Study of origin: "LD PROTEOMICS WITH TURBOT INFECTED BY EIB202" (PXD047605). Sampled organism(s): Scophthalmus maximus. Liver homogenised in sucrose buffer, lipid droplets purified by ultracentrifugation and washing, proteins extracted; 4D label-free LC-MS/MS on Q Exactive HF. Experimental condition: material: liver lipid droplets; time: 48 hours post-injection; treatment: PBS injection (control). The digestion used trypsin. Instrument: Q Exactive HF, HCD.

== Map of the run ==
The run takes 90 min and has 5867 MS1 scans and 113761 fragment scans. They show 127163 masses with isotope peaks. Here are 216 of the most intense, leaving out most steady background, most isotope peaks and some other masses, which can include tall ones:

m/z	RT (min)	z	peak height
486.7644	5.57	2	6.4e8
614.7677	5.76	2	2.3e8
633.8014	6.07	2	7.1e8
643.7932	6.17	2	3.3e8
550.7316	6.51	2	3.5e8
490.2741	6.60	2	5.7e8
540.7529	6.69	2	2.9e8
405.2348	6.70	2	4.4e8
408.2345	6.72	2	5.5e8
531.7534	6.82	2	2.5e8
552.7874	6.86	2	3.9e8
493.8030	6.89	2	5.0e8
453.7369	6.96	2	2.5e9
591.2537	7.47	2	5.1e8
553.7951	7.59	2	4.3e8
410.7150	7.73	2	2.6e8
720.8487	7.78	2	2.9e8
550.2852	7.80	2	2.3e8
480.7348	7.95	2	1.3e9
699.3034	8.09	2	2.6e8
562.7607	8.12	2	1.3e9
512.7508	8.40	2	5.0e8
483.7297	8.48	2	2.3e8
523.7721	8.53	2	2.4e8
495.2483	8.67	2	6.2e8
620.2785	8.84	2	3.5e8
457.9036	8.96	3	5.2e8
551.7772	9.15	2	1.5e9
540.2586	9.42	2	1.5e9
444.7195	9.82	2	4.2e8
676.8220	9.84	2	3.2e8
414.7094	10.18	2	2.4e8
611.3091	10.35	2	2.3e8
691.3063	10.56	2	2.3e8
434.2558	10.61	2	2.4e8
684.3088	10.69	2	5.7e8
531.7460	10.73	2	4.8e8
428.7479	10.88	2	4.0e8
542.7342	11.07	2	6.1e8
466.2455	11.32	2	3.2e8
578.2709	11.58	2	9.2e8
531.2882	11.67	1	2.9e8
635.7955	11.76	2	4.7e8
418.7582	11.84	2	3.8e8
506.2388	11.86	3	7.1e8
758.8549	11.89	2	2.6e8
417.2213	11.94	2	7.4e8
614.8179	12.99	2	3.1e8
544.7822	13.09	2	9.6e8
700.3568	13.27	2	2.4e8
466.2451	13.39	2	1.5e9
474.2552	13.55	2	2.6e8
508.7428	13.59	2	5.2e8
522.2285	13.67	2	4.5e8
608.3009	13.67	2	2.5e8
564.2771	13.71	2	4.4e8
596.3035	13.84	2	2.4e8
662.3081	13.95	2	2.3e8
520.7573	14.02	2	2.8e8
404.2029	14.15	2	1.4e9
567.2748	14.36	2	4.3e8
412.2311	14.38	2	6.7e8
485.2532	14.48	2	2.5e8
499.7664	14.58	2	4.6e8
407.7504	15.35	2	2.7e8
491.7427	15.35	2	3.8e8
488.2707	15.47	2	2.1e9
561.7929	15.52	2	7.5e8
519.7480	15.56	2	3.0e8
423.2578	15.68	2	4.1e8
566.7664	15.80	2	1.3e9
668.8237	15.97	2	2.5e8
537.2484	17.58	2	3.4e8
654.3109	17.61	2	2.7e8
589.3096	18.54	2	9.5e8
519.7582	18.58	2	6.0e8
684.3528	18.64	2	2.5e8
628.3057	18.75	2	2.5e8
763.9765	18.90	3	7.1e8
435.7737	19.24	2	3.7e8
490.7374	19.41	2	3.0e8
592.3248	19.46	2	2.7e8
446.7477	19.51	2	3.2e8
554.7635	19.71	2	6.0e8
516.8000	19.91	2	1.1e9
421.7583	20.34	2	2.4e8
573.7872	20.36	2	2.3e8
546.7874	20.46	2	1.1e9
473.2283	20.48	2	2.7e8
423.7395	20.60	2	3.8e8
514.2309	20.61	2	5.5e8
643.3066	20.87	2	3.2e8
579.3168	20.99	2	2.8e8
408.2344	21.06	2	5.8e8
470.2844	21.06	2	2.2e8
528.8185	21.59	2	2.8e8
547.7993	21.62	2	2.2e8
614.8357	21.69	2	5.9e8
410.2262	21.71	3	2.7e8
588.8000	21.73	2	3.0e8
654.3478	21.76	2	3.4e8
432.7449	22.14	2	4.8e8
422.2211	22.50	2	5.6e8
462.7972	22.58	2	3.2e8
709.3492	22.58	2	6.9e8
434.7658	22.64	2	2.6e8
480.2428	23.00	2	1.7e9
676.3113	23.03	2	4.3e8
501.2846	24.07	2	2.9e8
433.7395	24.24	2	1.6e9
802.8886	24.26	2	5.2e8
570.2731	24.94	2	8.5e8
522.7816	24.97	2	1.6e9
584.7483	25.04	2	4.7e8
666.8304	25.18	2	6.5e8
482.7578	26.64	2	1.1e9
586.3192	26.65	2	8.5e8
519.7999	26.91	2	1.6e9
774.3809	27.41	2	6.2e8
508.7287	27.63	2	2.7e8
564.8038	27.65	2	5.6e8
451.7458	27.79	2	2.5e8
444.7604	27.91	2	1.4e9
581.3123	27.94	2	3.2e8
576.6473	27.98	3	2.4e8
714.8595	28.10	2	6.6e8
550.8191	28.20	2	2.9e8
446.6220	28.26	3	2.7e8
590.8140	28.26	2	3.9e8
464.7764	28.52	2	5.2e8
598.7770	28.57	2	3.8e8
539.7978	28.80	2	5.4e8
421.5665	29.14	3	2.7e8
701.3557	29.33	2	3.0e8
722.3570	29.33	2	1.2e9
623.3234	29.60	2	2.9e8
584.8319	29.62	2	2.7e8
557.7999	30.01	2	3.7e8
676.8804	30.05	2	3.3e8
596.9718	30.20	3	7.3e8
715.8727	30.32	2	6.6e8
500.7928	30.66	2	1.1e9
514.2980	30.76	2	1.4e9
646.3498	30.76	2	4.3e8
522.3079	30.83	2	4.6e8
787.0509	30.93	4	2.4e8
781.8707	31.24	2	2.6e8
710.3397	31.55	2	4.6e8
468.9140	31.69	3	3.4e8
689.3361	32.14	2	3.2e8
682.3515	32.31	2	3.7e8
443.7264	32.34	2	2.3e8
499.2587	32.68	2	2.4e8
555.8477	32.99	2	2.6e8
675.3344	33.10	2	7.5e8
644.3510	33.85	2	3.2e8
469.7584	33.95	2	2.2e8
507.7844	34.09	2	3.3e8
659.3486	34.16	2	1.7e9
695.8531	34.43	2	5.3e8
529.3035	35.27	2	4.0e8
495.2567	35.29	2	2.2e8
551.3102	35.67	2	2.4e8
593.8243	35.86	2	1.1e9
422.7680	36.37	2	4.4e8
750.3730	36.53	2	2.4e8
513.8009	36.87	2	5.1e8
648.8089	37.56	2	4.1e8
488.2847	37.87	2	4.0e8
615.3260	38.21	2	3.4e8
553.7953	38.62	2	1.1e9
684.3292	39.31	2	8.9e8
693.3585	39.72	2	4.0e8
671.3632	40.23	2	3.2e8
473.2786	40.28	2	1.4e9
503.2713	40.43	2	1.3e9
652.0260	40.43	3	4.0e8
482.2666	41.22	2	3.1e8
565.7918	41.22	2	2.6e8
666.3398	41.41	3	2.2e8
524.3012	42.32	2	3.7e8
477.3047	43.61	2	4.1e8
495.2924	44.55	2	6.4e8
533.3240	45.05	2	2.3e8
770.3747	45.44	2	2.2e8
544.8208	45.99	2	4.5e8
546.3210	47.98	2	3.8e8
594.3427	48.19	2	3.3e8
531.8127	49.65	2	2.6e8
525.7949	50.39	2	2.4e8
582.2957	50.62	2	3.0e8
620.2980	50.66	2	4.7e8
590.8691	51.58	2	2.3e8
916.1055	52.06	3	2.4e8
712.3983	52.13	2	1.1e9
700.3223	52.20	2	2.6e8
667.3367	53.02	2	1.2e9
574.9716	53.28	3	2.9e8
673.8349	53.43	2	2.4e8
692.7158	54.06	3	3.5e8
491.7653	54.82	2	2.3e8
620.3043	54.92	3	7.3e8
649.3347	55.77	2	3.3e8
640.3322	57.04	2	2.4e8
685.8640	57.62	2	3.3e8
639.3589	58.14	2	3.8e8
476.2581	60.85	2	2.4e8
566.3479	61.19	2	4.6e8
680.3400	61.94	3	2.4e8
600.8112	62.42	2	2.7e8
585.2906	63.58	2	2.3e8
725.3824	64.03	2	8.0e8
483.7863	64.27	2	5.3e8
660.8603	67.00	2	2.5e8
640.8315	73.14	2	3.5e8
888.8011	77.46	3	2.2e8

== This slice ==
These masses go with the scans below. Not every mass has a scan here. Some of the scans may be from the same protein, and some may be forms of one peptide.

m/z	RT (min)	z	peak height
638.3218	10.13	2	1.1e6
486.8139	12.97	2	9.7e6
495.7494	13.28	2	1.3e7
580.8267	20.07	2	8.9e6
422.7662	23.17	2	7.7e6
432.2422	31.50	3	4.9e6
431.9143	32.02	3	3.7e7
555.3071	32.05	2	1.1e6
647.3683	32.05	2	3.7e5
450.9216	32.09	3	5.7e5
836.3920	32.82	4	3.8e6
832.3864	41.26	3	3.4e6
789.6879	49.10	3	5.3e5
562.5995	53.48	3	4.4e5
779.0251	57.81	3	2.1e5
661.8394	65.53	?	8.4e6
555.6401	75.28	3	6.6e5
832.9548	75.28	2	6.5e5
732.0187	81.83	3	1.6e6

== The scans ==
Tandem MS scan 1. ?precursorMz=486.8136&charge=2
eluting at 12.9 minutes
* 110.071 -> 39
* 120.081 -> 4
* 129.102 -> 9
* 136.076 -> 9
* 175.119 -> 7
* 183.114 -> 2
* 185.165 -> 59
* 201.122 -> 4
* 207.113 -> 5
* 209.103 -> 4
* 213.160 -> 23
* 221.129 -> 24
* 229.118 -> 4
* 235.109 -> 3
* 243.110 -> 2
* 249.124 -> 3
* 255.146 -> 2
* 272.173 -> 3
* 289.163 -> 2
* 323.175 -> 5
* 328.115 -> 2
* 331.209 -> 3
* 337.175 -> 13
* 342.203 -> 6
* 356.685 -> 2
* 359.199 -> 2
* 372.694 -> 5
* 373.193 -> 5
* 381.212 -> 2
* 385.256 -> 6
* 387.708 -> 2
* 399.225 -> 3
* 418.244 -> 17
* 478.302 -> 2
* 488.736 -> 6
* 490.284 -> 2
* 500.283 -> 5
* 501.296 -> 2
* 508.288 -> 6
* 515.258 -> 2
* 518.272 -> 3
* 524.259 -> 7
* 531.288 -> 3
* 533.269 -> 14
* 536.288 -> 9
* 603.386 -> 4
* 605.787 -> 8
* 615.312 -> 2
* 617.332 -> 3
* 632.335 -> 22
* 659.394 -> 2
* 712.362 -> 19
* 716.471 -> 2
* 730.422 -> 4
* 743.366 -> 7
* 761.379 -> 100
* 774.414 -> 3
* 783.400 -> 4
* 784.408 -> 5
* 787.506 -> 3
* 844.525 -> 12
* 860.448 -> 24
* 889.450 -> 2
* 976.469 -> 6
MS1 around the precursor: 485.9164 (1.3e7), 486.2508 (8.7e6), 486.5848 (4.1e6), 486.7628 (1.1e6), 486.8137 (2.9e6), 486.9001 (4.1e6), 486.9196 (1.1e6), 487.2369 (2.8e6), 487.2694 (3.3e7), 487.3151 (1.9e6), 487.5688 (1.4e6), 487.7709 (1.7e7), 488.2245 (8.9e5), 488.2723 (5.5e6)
Peptide: KGAIITTIR (confidence 85%) / something unlisted (confidence 15%)
Source protein: Vigilin (F2P81_006103, A0A6A4TI94)
Peak assignments: 175.12 is y1, 385.26 is y7-H2O++, 478.30 is parent-NH3++, 603.39 is y5, 716.47 is y6, 787.51 is y7, 844.53 is y8

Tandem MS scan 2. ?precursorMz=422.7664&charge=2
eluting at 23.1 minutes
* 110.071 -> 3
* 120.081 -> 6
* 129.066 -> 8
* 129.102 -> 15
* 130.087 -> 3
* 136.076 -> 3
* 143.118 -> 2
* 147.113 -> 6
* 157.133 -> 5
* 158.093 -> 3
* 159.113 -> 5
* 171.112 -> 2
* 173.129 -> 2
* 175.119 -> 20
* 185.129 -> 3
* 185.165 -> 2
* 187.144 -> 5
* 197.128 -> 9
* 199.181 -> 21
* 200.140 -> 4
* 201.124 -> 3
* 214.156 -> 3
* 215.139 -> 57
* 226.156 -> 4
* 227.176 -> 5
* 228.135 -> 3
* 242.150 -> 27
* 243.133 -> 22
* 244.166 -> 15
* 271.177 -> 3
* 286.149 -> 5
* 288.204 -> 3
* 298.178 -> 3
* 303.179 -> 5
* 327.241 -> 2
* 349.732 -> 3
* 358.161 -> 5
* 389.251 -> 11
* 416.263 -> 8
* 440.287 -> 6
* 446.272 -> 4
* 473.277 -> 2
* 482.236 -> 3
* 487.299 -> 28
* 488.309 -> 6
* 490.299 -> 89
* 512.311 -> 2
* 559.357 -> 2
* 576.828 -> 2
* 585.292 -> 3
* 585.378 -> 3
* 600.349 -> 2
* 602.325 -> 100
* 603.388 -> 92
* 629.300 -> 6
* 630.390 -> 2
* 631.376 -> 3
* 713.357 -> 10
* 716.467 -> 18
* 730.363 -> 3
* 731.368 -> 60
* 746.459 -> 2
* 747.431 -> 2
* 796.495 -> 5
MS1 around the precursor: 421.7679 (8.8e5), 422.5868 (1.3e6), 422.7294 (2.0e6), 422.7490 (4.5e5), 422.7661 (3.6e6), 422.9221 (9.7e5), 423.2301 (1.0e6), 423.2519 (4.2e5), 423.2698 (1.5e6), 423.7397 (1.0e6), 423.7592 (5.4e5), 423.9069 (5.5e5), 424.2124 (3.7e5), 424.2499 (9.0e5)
Relative to scan 1, the neutral mass is about 128.09 Da lighter. The peaks in common include that scan's y1, y5 and y6.
Peptide: GAIITTIR (confidence 95%)
Source protein: Vigilin (F2P81_006103, A0A6A4TI94)
Peak assignments: 129.07 is b2, 158.09 is y1-NH3, 175.12 is y1, 214.16 is a3, 242.15 is b3, 271.18 is y2-NH3, 288.20 is y2, 349.73 is y6-H2O++, 389.25 is y3, 473.28 is y4-NH3, 490.30 is y4, 585.38 is y5-H2O, 603.39 is y5, 716.47 is y6
Another precursor seems to contribute: LEDALQR (2+), giving 243.13 is b2, 303.18 is y2, 358.16 is b3, 416.26 is y3, 487.30 is y4, 602.33 is y5, 731.37 is y6

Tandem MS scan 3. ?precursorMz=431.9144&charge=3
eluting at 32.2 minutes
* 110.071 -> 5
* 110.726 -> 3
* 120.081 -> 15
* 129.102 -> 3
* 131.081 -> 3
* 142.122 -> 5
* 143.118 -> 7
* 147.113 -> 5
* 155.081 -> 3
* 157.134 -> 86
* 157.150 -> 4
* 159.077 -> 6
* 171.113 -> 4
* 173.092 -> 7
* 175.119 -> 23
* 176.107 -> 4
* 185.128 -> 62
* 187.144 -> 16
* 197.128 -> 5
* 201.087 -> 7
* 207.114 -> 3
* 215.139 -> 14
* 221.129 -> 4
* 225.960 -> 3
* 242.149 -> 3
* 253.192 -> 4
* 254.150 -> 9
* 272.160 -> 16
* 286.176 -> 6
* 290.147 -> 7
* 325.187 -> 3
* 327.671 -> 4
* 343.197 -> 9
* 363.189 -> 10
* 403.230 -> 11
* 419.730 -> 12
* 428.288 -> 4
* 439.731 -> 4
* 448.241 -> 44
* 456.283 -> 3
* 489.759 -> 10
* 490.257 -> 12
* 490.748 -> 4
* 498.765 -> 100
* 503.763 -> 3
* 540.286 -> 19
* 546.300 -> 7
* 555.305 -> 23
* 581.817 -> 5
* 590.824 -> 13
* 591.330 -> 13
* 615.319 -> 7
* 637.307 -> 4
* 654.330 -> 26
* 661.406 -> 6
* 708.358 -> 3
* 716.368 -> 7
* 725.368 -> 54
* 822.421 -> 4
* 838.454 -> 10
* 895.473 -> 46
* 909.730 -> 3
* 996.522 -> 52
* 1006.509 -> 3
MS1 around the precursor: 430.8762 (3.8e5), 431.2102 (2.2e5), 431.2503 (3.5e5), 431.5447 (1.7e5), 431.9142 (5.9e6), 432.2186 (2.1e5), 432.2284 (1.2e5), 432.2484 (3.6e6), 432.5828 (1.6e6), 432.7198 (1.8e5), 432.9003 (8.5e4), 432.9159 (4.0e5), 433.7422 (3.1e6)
Peptide: IAITGLANHLDR (confidence 99%)
Source protein: Vigilin (F2P81_006103, A0A6A4TI94)
Peak assignments: 110.07 is immonium H, 131.08 is int(TG-CO), 143.12 is int(GL-CO), 157.13 is a2, 159.08 is int(TG), 171.11 is int(GL), 175.12 is y1, 185.13 is b2, 187.14 is int(IT-CO), 197.13 is int(IT-H2O), 215.14 is int(IT), 242.15 is int(GLA), 254.15 is int(ITG-H2O), 272.16 is int(ITG), 286.18 is int(AIT), 290.15 is y2, 327.67 is y5++, 343.20 is int(AITG), 363.19 is y6++, 403.23 is y3, 419.73 is y7++, 428.29 is a5, 439.73 is y8-NH3++, 448.24 is y8++, 456.28 is b5, 489.76 is y9-H2O++, 490.26 is y9-NH3++, 498.77 is y9++, 540.29 is y4, 546.30 is y10-H2O++, 555.31 is y10++, 581.82 is y11-H2O++, 590.82 is y11++, 591.33 is y11++ isotope, 637.31 is y5-NH3, 654.33 is y5, 725.37 is y6, 838.45 is y7, 895.47 is y8, 996.52 is y9

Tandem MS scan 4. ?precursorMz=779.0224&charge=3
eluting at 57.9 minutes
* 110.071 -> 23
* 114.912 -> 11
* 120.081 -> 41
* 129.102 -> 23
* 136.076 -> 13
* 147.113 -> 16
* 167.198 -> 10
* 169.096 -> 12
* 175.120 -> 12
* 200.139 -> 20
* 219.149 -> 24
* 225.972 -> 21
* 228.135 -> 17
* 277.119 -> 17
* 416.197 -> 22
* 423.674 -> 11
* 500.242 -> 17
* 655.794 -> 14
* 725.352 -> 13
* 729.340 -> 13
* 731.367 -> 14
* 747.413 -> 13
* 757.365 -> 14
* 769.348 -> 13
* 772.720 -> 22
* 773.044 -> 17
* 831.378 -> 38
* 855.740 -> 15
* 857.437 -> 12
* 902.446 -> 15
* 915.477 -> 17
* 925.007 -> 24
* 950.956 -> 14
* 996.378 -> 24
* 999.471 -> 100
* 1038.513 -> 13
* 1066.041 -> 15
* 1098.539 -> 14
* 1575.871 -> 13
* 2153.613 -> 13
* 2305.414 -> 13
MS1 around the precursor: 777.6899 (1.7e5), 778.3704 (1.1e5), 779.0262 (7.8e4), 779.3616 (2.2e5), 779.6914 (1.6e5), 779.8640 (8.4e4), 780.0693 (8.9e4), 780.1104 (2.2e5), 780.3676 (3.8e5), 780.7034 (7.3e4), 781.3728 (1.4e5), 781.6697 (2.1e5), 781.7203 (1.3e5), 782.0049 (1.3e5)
Peptide: MMDEFEVNIQVPAPEQQSDK (confidence 90%)
Source protein: Vigilin (F2P81_006103, A0A6A4TI94)
Peak assignments: 120.08 is immonium F, 129.10 is y1-H2O, 147.11 is y1, 416.20 is y7++, 500.24 is y9++, 831.38 is y7, 996.38 is b8, 999.47 is y9, 1098.54 is y10

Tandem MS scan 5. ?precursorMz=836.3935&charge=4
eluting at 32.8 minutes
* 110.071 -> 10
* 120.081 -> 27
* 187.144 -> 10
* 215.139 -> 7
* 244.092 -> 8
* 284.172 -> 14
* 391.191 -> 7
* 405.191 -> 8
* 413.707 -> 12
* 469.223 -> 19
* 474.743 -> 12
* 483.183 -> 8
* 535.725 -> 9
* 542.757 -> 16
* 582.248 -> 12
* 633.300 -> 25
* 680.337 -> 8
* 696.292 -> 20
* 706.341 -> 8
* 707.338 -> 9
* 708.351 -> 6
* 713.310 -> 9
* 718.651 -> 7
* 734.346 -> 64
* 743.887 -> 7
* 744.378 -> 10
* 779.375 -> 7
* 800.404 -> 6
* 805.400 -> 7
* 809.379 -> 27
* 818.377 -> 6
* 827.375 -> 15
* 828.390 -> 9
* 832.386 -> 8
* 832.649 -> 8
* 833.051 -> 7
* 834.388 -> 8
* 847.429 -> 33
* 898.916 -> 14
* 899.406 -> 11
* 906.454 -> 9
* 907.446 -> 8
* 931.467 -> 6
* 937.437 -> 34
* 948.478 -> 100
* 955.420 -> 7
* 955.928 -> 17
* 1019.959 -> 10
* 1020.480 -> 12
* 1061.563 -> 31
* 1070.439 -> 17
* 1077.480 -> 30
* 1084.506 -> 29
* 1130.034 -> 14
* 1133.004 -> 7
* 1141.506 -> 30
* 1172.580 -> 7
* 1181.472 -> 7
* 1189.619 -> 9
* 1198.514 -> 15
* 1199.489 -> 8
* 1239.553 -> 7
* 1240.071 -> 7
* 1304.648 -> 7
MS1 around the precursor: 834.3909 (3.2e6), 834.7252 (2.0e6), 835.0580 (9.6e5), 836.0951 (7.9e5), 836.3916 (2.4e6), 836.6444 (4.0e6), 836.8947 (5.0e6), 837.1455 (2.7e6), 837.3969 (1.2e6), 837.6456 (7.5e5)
Peptide: TEHDVNIQFPEKNDENQDQITITGYEHK (confidence 99%)
Source protein: Vigilin (F2P81_006103, A0A6A4TI94)
Peak assignments: 110.07 is immonium H, 120.08 is immonium F, 187.14 is int(IT-CO), 215.14 is int(IT), 244.09 is int(EN), 284.17 is y2, 405.19 is b7++, 469.22 is b8++, 474.74 is y8++, 483.18 is b4, 542.76 is b9++, 582.25 is b5, 633.30 is y5, 696.29 is b6, 708.35 is y12-NH3++, 713.31 is int(PEKNDE), 718.65 is b18+++, 734.35 is y6, 809.38 is b7, 834.39 is b14++, 847.43 is y7, 898.92 is b15++, 937.44 is b8, 948.48 is y8, 955.93 is b16++, 1019.96 is b17++, 1061.56 is y9, 1077.48 is b18++, 1084.51 is b9, 1130.03 is y19++, 1141.51 is b19++, 1189.62 is y10, 1239.55 is b21-H2O++, 1304.65 is y11

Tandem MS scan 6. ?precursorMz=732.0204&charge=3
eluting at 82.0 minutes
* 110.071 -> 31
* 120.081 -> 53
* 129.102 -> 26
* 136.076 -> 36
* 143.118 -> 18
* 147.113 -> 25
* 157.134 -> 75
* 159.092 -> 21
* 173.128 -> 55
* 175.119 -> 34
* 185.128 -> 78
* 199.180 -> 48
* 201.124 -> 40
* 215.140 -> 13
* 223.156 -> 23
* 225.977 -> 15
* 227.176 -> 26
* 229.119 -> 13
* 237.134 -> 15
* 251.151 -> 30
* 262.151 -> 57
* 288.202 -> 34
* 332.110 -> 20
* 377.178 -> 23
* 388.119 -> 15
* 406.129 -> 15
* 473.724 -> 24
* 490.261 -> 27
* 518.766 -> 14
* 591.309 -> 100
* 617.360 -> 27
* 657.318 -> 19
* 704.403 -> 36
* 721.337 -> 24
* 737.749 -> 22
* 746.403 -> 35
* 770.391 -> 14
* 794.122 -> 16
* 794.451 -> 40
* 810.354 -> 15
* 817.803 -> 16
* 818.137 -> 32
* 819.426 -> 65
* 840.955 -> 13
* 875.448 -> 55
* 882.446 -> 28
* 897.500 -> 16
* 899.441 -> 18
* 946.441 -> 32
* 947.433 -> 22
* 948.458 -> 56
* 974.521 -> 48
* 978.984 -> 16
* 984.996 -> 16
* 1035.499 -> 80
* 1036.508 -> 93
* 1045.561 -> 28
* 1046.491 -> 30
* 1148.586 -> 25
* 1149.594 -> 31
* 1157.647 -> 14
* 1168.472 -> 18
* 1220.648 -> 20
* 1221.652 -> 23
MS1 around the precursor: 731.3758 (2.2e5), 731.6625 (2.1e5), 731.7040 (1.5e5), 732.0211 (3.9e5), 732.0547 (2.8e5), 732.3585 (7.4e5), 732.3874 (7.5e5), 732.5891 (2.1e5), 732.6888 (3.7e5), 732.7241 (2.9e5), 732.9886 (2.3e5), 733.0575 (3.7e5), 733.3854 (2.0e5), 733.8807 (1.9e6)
Peptide: ALVDELEEM(ox)ISEDITLDSR (confidence 99%)
Source protein: Vigilin (F2P81_006103, A0A6A4TI94)
Peak assignments: 157.13 is a2, 175.12 is y1, 185.13 is b2, 262.15 is y2, 332.11 is int(SED), 377.18 is y3, 388.12 is int(EEM(ox)-H2O), 406.13 is int(EEM(ox)), 490.26 is y4, 591.31 is y5, 704.40 is y6, 770.39 is b7, 819.43 is y7, 899.44 is b8, 947.43 is y16-NH3++, 948.46 is y8, 1035.50 is y9, 1036.51 is y9 isotope, 1046.49 is b9, 1148.59 is y10, 1149.59 is y10 isotope
Another precursor seems to contribute: IIEVSHWGNIAVEETIDLR (3+), giving 227.18 is b2, 288.20 is y2, 617.36 is y5, 746.40 is y6, 875.45 is y7, 974.52 is y8, 1220.65 is b11

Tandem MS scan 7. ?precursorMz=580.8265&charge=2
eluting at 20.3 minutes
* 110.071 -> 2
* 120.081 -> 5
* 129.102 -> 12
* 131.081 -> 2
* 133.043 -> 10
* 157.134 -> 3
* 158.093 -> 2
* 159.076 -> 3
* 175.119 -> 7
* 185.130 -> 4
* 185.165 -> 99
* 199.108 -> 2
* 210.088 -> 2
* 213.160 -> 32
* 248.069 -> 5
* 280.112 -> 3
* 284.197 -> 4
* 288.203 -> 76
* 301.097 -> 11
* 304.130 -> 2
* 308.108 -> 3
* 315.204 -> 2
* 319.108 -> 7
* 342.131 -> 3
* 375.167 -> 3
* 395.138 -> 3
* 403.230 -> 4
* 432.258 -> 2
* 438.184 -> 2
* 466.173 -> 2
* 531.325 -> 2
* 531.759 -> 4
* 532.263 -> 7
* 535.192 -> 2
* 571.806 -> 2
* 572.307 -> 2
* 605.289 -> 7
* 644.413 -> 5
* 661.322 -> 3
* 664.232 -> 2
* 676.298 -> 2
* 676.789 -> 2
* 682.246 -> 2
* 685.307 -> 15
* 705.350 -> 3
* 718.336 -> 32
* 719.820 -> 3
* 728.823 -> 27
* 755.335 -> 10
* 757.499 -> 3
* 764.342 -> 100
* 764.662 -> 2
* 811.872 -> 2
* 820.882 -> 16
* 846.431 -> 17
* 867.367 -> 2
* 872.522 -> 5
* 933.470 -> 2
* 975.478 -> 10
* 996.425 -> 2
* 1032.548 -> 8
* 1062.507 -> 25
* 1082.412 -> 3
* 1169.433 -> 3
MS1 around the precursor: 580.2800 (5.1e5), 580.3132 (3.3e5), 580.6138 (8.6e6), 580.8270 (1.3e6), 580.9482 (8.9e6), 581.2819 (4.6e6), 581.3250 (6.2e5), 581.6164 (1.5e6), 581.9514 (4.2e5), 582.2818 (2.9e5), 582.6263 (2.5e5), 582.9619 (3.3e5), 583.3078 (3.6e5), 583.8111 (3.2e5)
Peptide: KC(cam)DIIVISGR (confidence 90%)
Source protein: Vigilin (F2P81_006103, A0A6A4TI94)
Peak assignments: 133.04 is immonium C(cam), 158.09 is y1-NH3, 175.12 is y1, 432.26 is y4, 531.33 is y5, 572.31 is parent-NH3++, 644.41 is y6, 757.50 is y7, 872.52 is y8, 1032.55 is y9
Another precursor seems to contribute: VIASC(cam)FSEKGEEDLR (3+), giving 213.16 is b2, 284.20 is b3, 288.20 is y2, 403.23 is y3, 661.32 is y5, 718.34 is y6, 846.43 is y7, 975.48 is y8, 1062.51 is y9

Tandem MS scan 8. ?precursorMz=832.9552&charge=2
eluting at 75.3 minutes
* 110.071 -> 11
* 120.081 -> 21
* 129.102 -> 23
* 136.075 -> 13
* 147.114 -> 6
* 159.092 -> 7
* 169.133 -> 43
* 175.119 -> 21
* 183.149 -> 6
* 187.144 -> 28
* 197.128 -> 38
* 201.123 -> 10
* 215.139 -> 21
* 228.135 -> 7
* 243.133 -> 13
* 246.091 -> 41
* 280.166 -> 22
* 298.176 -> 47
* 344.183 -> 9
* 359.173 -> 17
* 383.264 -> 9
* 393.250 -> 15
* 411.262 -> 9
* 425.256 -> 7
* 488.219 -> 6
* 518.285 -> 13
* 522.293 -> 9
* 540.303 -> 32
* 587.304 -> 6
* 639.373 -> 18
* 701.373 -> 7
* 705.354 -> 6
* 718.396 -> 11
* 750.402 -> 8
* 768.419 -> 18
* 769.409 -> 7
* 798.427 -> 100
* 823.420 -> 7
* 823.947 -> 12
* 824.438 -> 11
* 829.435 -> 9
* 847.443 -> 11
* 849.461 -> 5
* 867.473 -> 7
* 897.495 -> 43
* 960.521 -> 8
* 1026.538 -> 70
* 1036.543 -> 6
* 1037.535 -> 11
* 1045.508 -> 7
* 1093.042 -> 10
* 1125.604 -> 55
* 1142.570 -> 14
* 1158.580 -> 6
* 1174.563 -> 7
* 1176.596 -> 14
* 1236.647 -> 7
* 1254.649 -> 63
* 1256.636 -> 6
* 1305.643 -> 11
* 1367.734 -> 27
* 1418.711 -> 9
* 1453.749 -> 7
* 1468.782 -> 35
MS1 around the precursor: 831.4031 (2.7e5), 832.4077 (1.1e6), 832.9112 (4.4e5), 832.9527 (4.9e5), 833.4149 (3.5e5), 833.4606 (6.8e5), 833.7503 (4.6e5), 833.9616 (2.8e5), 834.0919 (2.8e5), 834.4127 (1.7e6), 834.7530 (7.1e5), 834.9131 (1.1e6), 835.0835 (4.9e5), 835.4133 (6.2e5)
Peptide: PVTIEVEVPFELHR (confidence 99%)
Source protein: Vigilin (F2P81_006103, A0A6A4TI94)
Peak assignments: 110.07 is immonium H, 120.08 is immonium F, 169.13 is a2, 175.12 is y1, 187.14 is int(TI-CO), 197.13 is b2, 201.12 is int(VT), 215.14 is int(TI), 243.13 is int(IE), 280.17 is b3-H2O, 298.18 is b3, 344.18 is int(TIE), 383.26 is a4, 393.25 is b4-H2O, 411.26 is b4, 522.29 is b5-H2O, 540.30 is b5, 639.37 is b6, 701.37 is y5, 750.40 is b7-H2O, 768.42 is b7, 798.43 is y6, 823.95 is parent-H2O++, 824.44 is parent-NH3++, 897.50 is y7, 1026.54 is y8, 1125.60 is y9, 1236.65 is y10-H2O, 1254.65 is y10, 1367.73 is y11, 1468.78 is y12

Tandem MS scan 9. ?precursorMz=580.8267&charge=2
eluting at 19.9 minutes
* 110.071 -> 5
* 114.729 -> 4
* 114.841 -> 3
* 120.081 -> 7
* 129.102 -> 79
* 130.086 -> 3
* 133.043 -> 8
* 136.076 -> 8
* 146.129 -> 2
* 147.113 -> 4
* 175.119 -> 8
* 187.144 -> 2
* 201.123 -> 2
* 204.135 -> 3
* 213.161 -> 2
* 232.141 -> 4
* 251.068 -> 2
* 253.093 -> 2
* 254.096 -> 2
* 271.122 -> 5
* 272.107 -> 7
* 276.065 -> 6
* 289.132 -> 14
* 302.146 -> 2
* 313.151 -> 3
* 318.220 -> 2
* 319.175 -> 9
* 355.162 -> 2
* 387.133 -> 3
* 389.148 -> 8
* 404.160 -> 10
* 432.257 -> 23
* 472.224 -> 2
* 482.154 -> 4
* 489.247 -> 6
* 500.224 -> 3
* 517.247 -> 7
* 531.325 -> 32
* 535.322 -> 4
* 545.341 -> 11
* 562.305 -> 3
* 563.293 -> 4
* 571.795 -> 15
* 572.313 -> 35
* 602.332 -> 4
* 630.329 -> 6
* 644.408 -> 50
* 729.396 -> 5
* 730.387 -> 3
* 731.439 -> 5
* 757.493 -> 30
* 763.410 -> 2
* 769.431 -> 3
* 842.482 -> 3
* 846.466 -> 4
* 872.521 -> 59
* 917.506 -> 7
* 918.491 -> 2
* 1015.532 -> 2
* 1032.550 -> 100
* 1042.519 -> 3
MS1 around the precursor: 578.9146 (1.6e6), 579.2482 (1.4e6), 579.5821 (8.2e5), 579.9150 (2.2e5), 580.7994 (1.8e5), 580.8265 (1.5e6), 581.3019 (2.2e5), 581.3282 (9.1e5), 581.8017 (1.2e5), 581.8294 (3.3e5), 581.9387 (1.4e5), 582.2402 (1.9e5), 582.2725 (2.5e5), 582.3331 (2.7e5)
The same precursor as scan 7 and at about the same time. The peaks in common include that scan's y1, y4, y5, y6, y7, y8 and y9.
Peptide: KC(cam)DIIVISGR (confidence 99%)
Source protein: Vigilin (F2P81_006103, A0A6A4TI94)
Peak assignments: 133.04 is immonium C(cam), 175.12 is y1, 201.12 is int(IS), 213.16 is int(IV), 232.14 is y2, 271.12 is b2-H2O, 272.11 is b2-NH3, 276.07 is int(C(cam)D), 289.13 is b2, 302.15 is y3-NH3, 319.18 is y3, 387.13 is b3-NH3, 389.15 is int(C(cam)DI), 404.16 is b3, 432.26 is y4, 489.25 is a4, 517.25 is b4, 531.33 is y5, 572.31 is parent-NH3++, 602.33 is a5, 630.33 is b5, 644.41 is y6, 729.40 is b6, 757.49 is y7, 842.48 is b7, 872.52 is y8, 1015.53 is y9-NH3, 1032.55 is y9
Another precursor seems to contribute: QDADSVITVGR (2+), giving 545.34 is y5, 731.44 is y7, 846.47 is y8, 917.51 is y9

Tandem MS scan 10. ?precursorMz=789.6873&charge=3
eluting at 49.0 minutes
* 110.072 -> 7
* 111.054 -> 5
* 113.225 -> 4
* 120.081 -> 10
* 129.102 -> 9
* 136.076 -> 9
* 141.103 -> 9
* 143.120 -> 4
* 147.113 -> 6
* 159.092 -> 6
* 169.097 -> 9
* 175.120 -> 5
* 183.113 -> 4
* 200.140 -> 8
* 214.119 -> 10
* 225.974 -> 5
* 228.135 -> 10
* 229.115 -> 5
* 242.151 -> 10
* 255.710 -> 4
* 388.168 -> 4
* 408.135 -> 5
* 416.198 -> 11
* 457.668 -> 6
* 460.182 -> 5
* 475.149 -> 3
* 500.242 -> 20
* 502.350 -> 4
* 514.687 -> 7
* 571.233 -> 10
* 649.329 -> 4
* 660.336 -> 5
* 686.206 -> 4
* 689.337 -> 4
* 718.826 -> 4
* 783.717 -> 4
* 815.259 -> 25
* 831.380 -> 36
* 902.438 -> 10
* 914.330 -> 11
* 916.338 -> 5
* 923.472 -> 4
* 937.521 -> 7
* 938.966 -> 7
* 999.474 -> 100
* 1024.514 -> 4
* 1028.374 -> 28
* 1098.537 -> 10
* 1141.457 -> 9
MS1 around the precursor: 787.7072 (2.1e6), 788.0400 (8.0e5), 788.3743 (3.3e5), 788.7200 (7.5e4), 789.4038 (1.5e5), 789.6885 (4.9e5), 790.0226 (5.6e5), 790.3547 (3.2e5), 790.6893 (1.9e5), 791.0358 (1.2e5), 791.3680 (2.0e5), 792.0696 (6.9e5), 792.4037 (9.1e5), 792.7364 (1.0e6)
Against scan 4, this peptide measures about 31.99 Da heavier. The peaks in common include that scan's y1, y7, y7++, y9, y9++ and y10. Shifted by that mass: that scan's b8 to 1028.37.
Peptide: M(ox)M(ox)DEFEVNIQVPAPEQQSDK (confidence 99%)
Source protein: Vigilin (F2P81_006103, A0A6A4TI94)
Peak assignments: 120.08 is immonium F, 129.10 is y1-H2O, 141.10 is int(PA-CO), 147.11 is y1, 169.10 is int(PA), 200.14 is int(NI-CO), 214.12 is int(VN), 228.14 is int(NI), 242.15 is int(IQ), 416.20 is y7++, 475.15 is b4-CH4SO, 500.24 is y9++, 815.26 is b6, 831.38 is y7, 914.33 is b7, 999.47 is y9, 1028.37 is b8, 1098.54 is y10, 1141.46 is b9

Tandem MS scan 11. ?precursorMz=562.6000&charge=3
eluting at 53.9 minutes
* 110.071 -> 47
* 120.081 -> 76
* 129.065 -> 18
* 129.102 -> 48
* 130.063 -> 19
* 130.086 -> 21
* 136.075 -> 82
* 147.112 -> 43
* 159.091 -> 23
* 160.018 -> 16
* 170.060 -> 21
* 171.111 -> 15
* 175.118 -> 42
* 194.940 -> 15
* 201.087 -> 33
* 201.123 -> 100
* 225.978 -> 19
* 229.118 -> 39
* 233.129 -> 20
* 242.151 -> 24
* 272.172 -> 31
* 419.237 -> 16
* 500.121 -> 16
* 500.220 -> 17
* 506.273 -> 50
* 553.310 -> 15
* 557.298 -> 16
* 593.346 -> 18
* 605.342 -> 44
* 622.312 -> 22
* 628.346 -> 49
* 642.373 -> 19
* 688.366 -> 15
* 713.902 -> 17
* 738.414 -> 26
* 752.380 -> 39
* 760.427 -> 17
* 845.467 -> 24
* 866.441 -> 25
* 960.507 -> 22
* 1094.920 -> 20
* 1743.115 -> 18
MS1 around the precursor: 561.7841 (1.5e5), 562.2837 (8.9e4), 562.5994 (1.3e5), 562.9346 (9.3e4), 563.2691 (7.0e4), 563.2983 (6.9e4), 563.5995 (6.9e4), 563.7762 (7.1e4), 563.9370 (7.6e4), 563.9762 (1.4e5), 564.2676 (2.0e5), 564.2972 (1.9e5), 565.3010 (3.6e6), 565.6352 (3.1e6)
Peptide: DLAEEYGGVM(ox)VSFPR (confidence 99%)
Source protein: Vigilin (F2P81_006103, A0A6A4TI94)
Peak assignments: 120.08 is immonium F, 136.08 is immonium Y, 175.12 is y1, 201.09 is int(AE), 201.12 is a2, 229.12 is b2, 272.17 is y2, 419.24 is y3, 506.27 is y4, 605.34 is y5, 752.38 is y6

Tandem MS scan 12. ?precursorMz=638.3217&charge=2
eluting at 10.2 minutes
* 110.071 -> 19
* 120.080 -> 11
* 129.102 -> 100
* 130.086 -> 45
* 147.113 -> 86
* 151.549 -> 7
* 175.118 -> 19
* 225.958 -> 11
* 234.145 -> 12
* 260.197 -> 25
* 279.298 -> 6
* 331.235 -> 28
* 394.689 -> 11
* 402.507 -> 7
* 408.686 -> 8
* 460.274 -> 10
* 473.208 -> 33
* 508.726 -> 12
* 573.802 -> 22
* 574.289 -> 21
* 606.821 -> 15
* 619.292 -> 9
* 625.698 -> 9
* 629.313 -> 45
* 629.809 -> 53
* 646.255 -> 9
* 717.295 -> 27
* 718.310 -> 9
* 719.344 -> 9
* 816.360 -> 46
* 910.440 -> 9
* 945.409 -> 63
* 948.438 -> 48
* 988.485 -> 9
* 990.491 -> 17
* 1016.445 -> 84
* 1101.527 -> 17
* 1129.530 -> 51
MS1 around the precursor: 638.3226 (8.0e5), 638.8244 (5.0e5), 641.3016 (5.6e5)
Peptide: ERC(cam)EAAVEALK (confidence 99%)
Source protein: Vigilin (F2P81_006103, A0A6A4TI94)
Peak assignments: 129.10 is y1-H2O, 130.09 is y1-NH3, 147.11 is y1, 260.20 is y2, 331.24 is y3, 408.69 is b7++, 460.27 is y4, 473.21 is b8++, 508.73 is b9++, 573.80 is y10++, 629.31 is parent-H2O++, 629.81 is parent-NH3++, 646.26 is b5, 717.30 is b6, 816.36 is b7, 945.41 is b8, 990.49 is y9, 1016.45 is b9, 1101.53 is a10, 1129.53 is b10

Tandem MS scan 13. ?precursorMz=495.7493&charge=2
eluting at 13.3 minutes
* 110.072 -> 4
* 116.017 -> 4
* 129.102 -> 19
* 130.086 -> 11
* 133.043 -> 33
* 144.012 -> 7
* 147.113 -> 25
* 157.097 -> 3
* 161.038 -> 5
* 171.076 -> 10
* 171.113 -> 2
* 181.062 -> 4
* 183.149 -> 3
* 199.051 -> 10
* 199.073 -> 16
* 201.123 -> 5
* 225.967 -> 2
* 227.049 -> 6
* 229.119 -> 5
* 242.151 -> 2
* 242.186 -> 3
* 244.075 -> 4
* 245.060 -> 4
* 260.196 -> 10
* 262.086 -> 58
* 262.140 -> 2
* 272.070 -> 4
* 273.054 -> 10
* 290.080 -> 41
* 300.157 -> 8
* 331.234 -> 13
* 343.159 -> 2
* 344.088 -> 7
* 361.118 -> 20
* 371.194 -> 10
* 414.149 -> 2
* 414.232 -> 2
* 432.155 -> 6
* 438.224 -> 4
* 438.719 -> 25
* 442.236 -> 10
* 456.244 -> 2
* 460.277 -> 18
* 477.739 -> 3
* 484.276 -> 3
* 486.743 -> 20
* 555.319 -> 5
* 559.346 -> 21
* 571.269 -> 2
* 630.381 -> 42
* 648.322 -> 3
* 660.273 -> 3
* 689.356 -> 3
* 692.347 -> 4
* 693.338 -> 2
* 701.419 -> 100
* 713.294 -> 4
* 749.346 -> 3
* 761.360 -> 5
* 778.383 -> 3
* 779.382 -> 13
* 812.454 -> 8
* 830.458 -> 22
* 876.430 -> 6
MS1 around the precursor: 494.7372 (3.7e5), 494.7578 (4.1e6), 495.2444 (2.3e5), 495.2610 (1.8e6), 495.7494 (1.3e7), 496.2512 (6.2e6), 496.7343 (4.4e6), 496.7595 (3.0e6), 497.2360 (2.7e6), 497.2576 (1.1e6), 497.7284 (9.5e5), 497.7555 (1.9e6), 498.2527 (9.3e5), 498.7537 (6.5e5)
Compared with scan 12, this peptide measures about 285.14 Da lighter. Shared peaks include that scan's y1, y2, y3 and y4. Shifted by that mass: scan 12's b5 to 361.12 (b3 here), b6 to 432.16 (b4 here).
Peptide: C(cam)EAAVEALK (confidence 99%)
Source protein: Vigilin (F2P81_006103, A0A6A4TI94)
Peak assignments: 129.10 is y1-H2O, 130.09 is y1-NH3, 133.04 is a1, 147.11 is y1, 171.11 is int(AV), 201.12 is int(VE-CO), 229.12 is int(VE), 242.15 is int(AAV), 242.19 is y2-H2O, 260.20 is y2, 262.09 is a2, 272.07 is b2-H2O, 290.08 is b2, 300.16 is int(AVE), 331.23 is y3, 361.12 is b3, 371.19 is int(EAAV), 432.16 is b4, 460.28 is y4, 486.74 is parent-H2O++, 559.35 is y5, 630.38 is y6, 701.42 is y7, 713.29 is b7-H2O, 812.45 is y8-H2O, 830.46 is y8

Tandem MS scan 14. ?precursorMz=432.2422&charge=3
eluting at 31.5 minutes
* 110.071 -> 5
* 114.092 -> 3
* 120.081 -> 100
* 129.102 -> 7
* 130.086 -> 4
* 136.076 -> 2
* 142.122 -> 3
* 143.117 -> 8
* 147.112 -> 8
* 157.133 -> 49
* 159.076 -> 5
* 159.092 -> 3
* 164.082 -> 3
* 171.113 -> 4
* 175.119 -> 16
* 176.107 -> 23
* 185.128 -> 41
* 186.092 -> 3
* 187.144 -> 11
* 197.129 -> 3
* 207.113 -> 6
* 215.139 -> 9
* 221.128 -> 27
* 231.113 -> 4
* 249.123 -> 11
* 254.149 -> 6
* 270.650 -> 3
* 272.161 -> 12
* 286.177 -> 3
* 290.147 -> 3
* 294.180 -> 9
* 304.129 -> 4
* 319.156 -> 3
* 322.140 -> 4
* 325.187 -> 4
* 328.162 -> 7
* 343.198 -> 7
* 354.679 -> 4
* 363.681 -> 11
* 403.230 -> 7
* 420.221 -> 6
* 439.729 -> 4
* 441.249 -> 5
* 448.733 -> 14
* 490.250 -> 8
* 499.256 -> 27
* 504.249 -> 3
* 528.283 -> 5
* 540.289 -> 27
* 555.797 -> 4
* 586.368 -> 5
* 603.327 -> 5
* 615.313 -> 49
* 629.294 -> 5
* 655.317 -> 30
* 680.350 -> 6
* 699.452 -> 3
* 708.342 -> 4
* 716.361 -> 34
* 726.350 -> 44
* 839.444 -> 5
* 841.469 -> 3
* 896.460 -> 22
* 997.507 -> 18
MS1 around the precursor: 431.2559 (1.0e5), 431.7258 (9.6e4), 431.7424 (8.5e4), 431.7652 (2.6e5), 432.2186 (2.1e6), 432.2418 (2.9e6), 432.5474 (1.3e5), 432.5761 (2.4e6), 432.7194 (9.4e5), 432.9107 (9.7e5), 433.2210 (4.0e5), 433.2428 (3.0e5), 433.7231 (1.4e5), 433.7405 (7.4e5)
Relative to scan 3, this peptide measures about 0.98 Da heavier. The peaks in common include that scan's b2, y1, y2, y3 and y4. Moved by the same mass, divided by the ion's charge: scan 3's y5 to 655.32, y5++ to 328.16, y6 to 726.35, y6++ to 363.68, y7 to 839.44.
Peptide: IAITGLAN(deam)HLDR (confidence 99%)
Source protein: Vigilin (F2P81_006103, A0A6A4TI94)
Peak assignments: 110.07 is immonium H, 143.12 is int(GL-CO), 157.13 is a2, 159.08 is int(TG), 171.11 is int(GL), 175.12 is y1, 185.13 is b2, 187.14 is int(IT-CO), 197.13 is int(IT-H2O), 215.14 is int(IT), 254.15 is int(ITG-H2O), 270.65 is y4++, 272.16 is int(ITG), 286.18 is int(AIT), 290.15 is y2, 319.16 is y5-H2O++, 328.16 is y5++, 343.20 is int(AITG), 354.68 is y6-H2O++, 363.68 is y6++, 403.23 is y3, 420.22 is y7++, 439.73 is y8-H2O++, 448.73 is y8++, 490.25 is y9-H2O++, 499.26 is y9++, 540.29 is y4, 555.80 is y10++, 655.32 is y5, 708.34 is y6-H2O, 726.35 is y6, 839.44 is y7, 896.46 is y8, 997.51 is y9

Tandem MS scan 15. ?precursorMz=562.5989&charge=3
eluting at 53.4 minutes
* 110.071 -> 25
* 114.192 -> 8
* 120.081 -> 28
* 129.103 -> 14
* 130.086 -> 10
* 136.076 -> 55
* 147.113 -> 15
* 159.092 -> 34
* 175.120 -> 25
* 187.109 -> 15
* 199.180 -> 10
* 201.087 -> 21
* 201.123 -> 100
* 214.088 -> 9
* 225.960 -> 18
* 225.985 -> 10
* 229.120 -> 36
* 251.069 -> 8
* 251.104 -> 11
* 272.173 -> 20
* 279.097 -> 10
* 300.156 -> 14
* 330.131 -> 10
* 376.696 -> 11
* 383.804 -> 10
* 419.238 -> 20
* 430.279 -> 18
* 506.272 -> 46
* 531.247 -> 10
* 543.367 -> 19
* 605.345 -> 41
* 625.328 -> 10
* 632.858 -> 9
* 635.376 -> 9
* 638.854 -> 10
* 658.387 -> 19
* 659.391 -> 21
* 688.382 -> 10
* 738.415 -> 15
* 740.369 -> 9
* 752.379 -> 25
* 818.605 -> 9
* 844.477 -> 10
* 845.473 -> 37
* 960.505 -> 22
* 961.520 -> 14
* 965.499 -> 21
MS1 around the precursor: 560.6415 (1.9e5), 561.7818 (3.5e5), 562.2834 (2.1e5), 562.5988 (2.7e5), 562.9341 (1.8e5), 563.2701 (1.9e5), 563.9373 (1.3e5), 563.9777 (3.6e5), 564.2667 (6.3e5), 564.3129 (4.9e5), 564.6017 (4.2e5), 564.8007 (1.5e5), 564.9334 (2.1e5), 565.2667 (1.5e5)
The same precursor as scan 11 and at about the same time. Recurring here: that scan's b2, y1, y2, y3, y4, y5 and y6.
Peptide: DLAEEYGGVM(ox)VSFPR (confidence 99%)
Source protein: Vigilin (F2P81_006103, A0A6A4TI94)
Peak assignments: 120.08 is immonium F, 136.08 is immonium Y, 175.12 is y1, 187.11 is int(VS), 201.09 is int(AE), 201.12 is a2, 229.12 is b2, 272.17 is y2, 300.16 is b3, 330.13 is int(AEE), 376.70 is y6++, 419.24 is y3, 506.27 is y4, 605.35 is y5, 688.38 is y6-CH4SO, 752.38 is y6, 965.50 is y9
Another precursor seems to contribute: YDWDLLAAR (2+), giving 279.10 is b2, 430.28 is y4, 543.37 is y5, 658.39 is y6, 844.48 is y7

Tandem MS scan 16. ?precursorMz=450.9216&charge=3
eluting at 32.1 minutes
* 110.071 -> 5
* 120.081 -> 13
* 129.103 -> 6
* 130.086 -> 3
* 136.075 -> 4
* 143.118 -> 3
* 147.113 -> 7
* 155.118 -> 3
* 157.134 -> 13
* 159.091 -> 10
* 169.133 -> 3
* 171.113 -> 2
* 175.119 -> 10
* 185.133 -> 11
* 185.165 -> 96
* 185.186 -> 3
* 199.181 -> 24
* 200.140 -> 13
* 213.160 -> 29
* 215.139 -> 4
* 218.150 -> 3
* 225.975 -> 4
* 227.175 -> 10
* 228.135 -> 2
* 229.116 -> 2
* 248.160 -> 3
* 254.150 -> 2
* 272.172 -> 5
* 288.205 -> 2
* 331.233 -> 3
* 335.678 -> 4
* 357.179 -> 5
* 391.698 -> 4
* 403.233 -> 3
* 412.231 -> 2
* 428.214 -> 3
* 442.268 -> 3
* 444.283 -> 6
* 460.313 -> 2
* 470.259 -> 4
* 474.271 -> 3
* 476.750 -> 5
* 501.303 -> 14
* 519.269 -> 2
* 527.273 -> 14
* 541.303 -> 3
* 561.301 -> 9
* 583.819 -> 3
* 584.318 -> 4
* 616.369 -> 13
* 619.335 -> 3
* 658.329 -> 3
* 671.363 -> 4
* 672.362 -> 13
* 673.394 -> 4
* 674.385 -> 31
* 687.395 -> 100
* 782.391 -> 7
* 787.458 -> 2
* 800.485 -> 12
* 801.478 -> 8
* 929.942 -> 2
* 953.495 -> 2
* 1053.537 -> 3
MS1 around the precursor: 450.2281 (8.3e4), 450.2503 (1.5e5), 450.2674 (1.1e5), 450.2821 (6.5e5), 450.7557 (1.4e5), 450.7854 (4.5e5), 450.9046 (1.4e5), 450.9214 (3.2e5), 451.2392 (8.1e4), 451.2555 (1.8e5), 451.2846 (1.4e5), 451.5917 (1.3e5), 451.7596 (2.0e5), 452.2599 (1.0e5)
Peptide: IAITGLANH(cam)LDR (confidence 35%) / something unlisted (confidence 65%)
Source protein: Vigilin (F2P81_006103, A0A6A4TI94), if the peptide is right
Peak assignments: 110.07 is immonium H, 157.13 is a2, 175.12 is y1, 391.70 is y6++, 403.23 is y3, 476.75 is y8++, 527.27 is y9++, 583.82 is y10++, 619.34 is y11++, 782.39 is y6, 1053.54 is y9

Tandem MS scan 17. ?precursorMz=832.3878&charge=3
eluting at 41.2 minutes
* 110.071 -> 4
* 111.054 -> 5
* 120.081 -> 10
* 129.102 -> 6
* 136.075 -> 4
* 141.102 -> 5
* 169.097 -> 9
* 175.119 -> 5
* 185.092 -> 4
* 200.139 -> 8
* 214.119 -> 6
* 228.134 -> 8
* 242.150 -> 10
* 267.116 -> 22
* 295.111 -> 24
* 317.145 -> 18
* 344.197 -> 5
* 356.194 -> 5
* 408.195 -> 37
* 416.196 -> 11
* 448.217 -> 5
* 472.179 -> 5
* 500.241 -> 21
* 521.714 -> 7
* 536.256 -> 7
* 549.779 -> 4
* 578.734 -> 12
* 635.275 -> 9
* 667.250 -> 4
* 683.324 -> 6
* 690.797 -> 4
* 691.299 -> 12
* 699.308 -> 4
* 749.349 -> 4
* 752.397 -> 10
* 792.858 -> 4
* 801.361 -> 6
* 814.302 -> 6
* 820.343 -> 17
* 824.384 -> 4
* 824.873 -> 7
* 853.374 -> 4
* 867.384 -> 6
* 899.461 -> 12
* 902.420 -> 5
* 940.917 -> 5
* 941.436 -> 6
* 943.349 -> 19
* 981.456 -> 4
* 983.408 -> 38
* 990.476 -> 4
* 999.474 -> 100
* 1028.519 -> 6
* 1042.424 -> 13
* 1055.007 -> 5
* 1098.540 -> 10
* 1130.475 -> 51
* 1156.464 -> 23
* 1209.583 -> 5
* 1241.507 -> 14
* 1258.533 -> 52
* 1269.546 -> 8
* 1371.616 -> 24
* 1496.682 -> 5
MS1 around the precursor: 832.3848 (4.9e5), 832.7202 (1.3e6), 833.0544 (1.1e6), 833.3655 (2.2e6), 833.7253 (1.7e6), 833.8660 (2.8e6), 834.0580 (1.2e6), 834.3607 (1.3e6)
Relative to scan 10, this peptide measures about 128.10 Da heavier. The peaks in common include that scan's y7++, y9, y9++ and y10. Moved by the same mass: that scan's b6 to 943.35 (b7 here), b7 to 1042.42 (b8 here), b8 to 1156.46 (b9 here), b9 to 1269.55 (b10 here).
Peptide: KM(ox)M(ox)DEFEVNIQVPAPEQQSDK (confidence 99%)
Source protein: Vigilin (F2P81_006103, A0A6A4TI94)
Peak assignments: 120.08 is immonium F, 129.10 is y1-H2O, 356.19 is int(NIQ), 416.20 is y7++, 472.18 is b7++, 500.24 is y9++, 521.71 is b8++, 549.78 is y10++, 578.73 is b9++, 635.28 is b10++, 690.80 is b11-NH3++, 699.31 is b11++, 814.30 is b6, 902.42 is y8, 943.35 is b7, 981.46 is y9-H2O, 999.47 is y9, 1042.42 is b8, 1098.54 is y10, 1156.46 is b9, 1209.58 is y11-NH3, 1269.55 is b10, 1496.68 is b12
Another precursor seems to contribute: M(ox)FLQFYENESGER (2+), giving 175.12 is y1, 295.11 is b2, 408.20 is b3, 448.22 is y4, 536.26 is b4, 683.32 is b5, 691.30 is y6, 820.34 is y7, 983.41 is y8, 1130.48 is y9, 1258.53 is y10, 1371.62 is y11

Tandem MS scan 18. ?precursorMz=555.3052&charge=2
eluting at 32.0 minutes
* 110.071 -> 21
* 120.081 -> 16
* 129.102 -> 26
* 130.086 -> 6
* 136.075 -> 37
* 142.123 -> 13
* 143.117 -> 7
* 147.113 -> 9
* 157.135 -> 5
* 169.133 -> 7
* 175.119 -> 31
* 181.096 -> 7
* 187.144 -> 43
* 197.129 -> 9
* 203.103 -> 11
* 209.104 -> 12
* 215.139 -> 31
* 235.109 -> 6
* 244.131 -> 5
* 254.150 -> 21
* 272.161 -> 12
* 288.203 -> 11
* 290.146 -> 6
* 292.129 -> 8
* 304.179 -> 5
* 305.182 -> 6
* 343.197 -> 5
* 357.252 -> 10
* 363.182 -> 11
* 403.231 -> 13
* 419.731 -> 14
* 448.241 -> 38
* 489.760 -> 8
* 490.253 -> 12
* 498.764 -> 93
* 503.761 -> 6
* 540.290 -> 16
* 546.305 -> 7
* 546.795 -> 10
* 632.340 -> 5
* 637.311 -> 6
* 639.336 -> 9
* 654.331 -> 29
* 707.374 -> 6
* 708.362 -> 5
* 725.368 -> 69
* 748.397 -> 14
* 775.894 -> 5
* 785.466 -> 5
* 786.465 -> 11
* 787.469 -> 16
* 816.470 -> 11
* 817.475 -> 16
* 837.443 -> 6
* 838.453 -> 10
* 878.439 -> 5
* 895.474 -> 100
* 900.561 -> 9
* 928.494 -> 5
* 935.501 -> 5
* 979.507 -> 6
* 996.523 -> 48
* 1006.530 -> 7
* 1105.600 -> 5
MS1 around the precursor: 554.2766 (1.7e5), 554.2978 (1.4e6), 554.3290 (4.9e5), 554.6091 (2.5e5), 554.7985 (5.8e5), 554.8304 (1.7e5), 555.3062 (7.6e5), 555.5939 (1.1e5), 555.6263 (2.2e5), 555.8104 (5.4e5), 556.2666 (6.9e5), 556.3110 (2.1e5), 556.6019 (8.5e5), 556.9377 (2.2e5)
Compared with scan 3, this peptide measures about 184.13 Da lighter. The peaks in common include that scan's y5, y6, y7, y7++, y8, y8++, y9 and y9++. Moved by the same mass: that scan's b5 to 272.16 (b3 here).
Peptide: ITGLANHLDR (confidence 99%)
Source protein: Vigilin (F2P81_006103, A0A6A4TI94)
Peak assignments: 110.07 is immonium H, 175.12 is y1, 187.14 is a2, 197.13 is b2-H2O, 215.14 is b2, 254.15 is b3-H2O, 272.16 is b3, 290.15 is y2, 343.20 is int(TGLA), 403.23 is y3, 419.73 is y7++, 448.24 is y8++, 489.76 is y9-H2O++, 490.25 is y9-NH3++, 498.76 is y9++, 540.29 is y4, 546.31 is parent-H2O++, 546.80 is parent-NH3++, 637.31 is y5-NH3, 654.33 is y5, 725.37 is y6, 838.45 is y7, 895.47 is y8, 935.50 is b9, 996.52 is y9

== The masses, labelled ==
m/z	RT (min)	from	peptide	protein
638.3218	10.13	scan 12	ERC(cam)EAAVEALK	Vigilin (A0A6A4TI94)
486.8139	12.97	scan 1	KGAIITTIR	Vigilin (A0A6A4TI94)
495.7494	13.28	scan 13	C(cam)EAAVEALK	Vigilin (A0A6A4TI94)
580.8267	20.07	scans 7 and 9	KC(cam)DIIVISGR	Vigilin (A0A6A4TI94)
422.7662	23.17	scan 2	GAIITTIR	Vigilin (A0A6A4TI94)
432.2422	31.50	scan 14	IAITGLAN(deam)HLDR	Vigilin (A0A6A4TI94)
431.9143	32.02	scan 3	IAITGLANHLDR	Vigilin (A0A6A4TI94)
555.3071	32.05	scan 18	ITGLANHLDR	Vigilin (A0A6A4TI94)
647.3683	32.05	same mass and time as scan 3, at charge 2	IAITGLANHLDR	Vigilin (A0A6A4TI94)
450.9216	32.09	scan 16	IAITGLANH(cam)LDR (only a guess)	Vigilin (A0A6A4TI94), if the peptide is right
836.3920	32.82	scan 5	TEHDVNIQFPEKNDENQDQITITGYEHK	Vigilin (A0A6A4TI94)
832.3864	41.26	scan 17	KM(ox)M(ox)DEFEVNIQVPAPEQQSDK	Vigilin (A0A6A4TI94)
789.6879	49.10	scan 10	M(ox)M(ox)DEFEVNIQVPAPEQQSDK	Vigilin (A0A6A4TI94)
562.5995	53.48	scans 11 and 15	DLAEEYGGVM(ox)VSFPR	Vigilin (A0A6A4TI94)
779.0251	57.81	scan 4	MMDEFEVNIQVPAPEQQSDK	Vigilin (A0A6A4TI94)
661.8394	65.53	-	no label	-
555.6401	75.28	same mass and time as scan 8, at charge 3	PVTIEVEVPFELHR	Vigilin (A0A6A4TI94)
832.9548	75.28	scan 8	PVTIEVEVPFELHR	Vigilin (A0A6A4TI94)
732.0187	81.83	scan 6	ALVDELEEM(ox)ISEDITLDSR	Vigilin (A0A6A4TI94)

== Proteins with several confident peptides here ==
- Scans 1, 2, 3, 4, 5, 6, 7, 8, 9, 10, 11, 12, 13, 14, 15, 17 and 18: 13 peptides of Vigilin (F2P81_006103, A0A6A4TI94). These scans cover residues 837-851, 958-967, 969-979, 983-996, 1008-1040, 1082-1118 and 1128-1146 of its 1341 residues. Scan 16 may belong here too.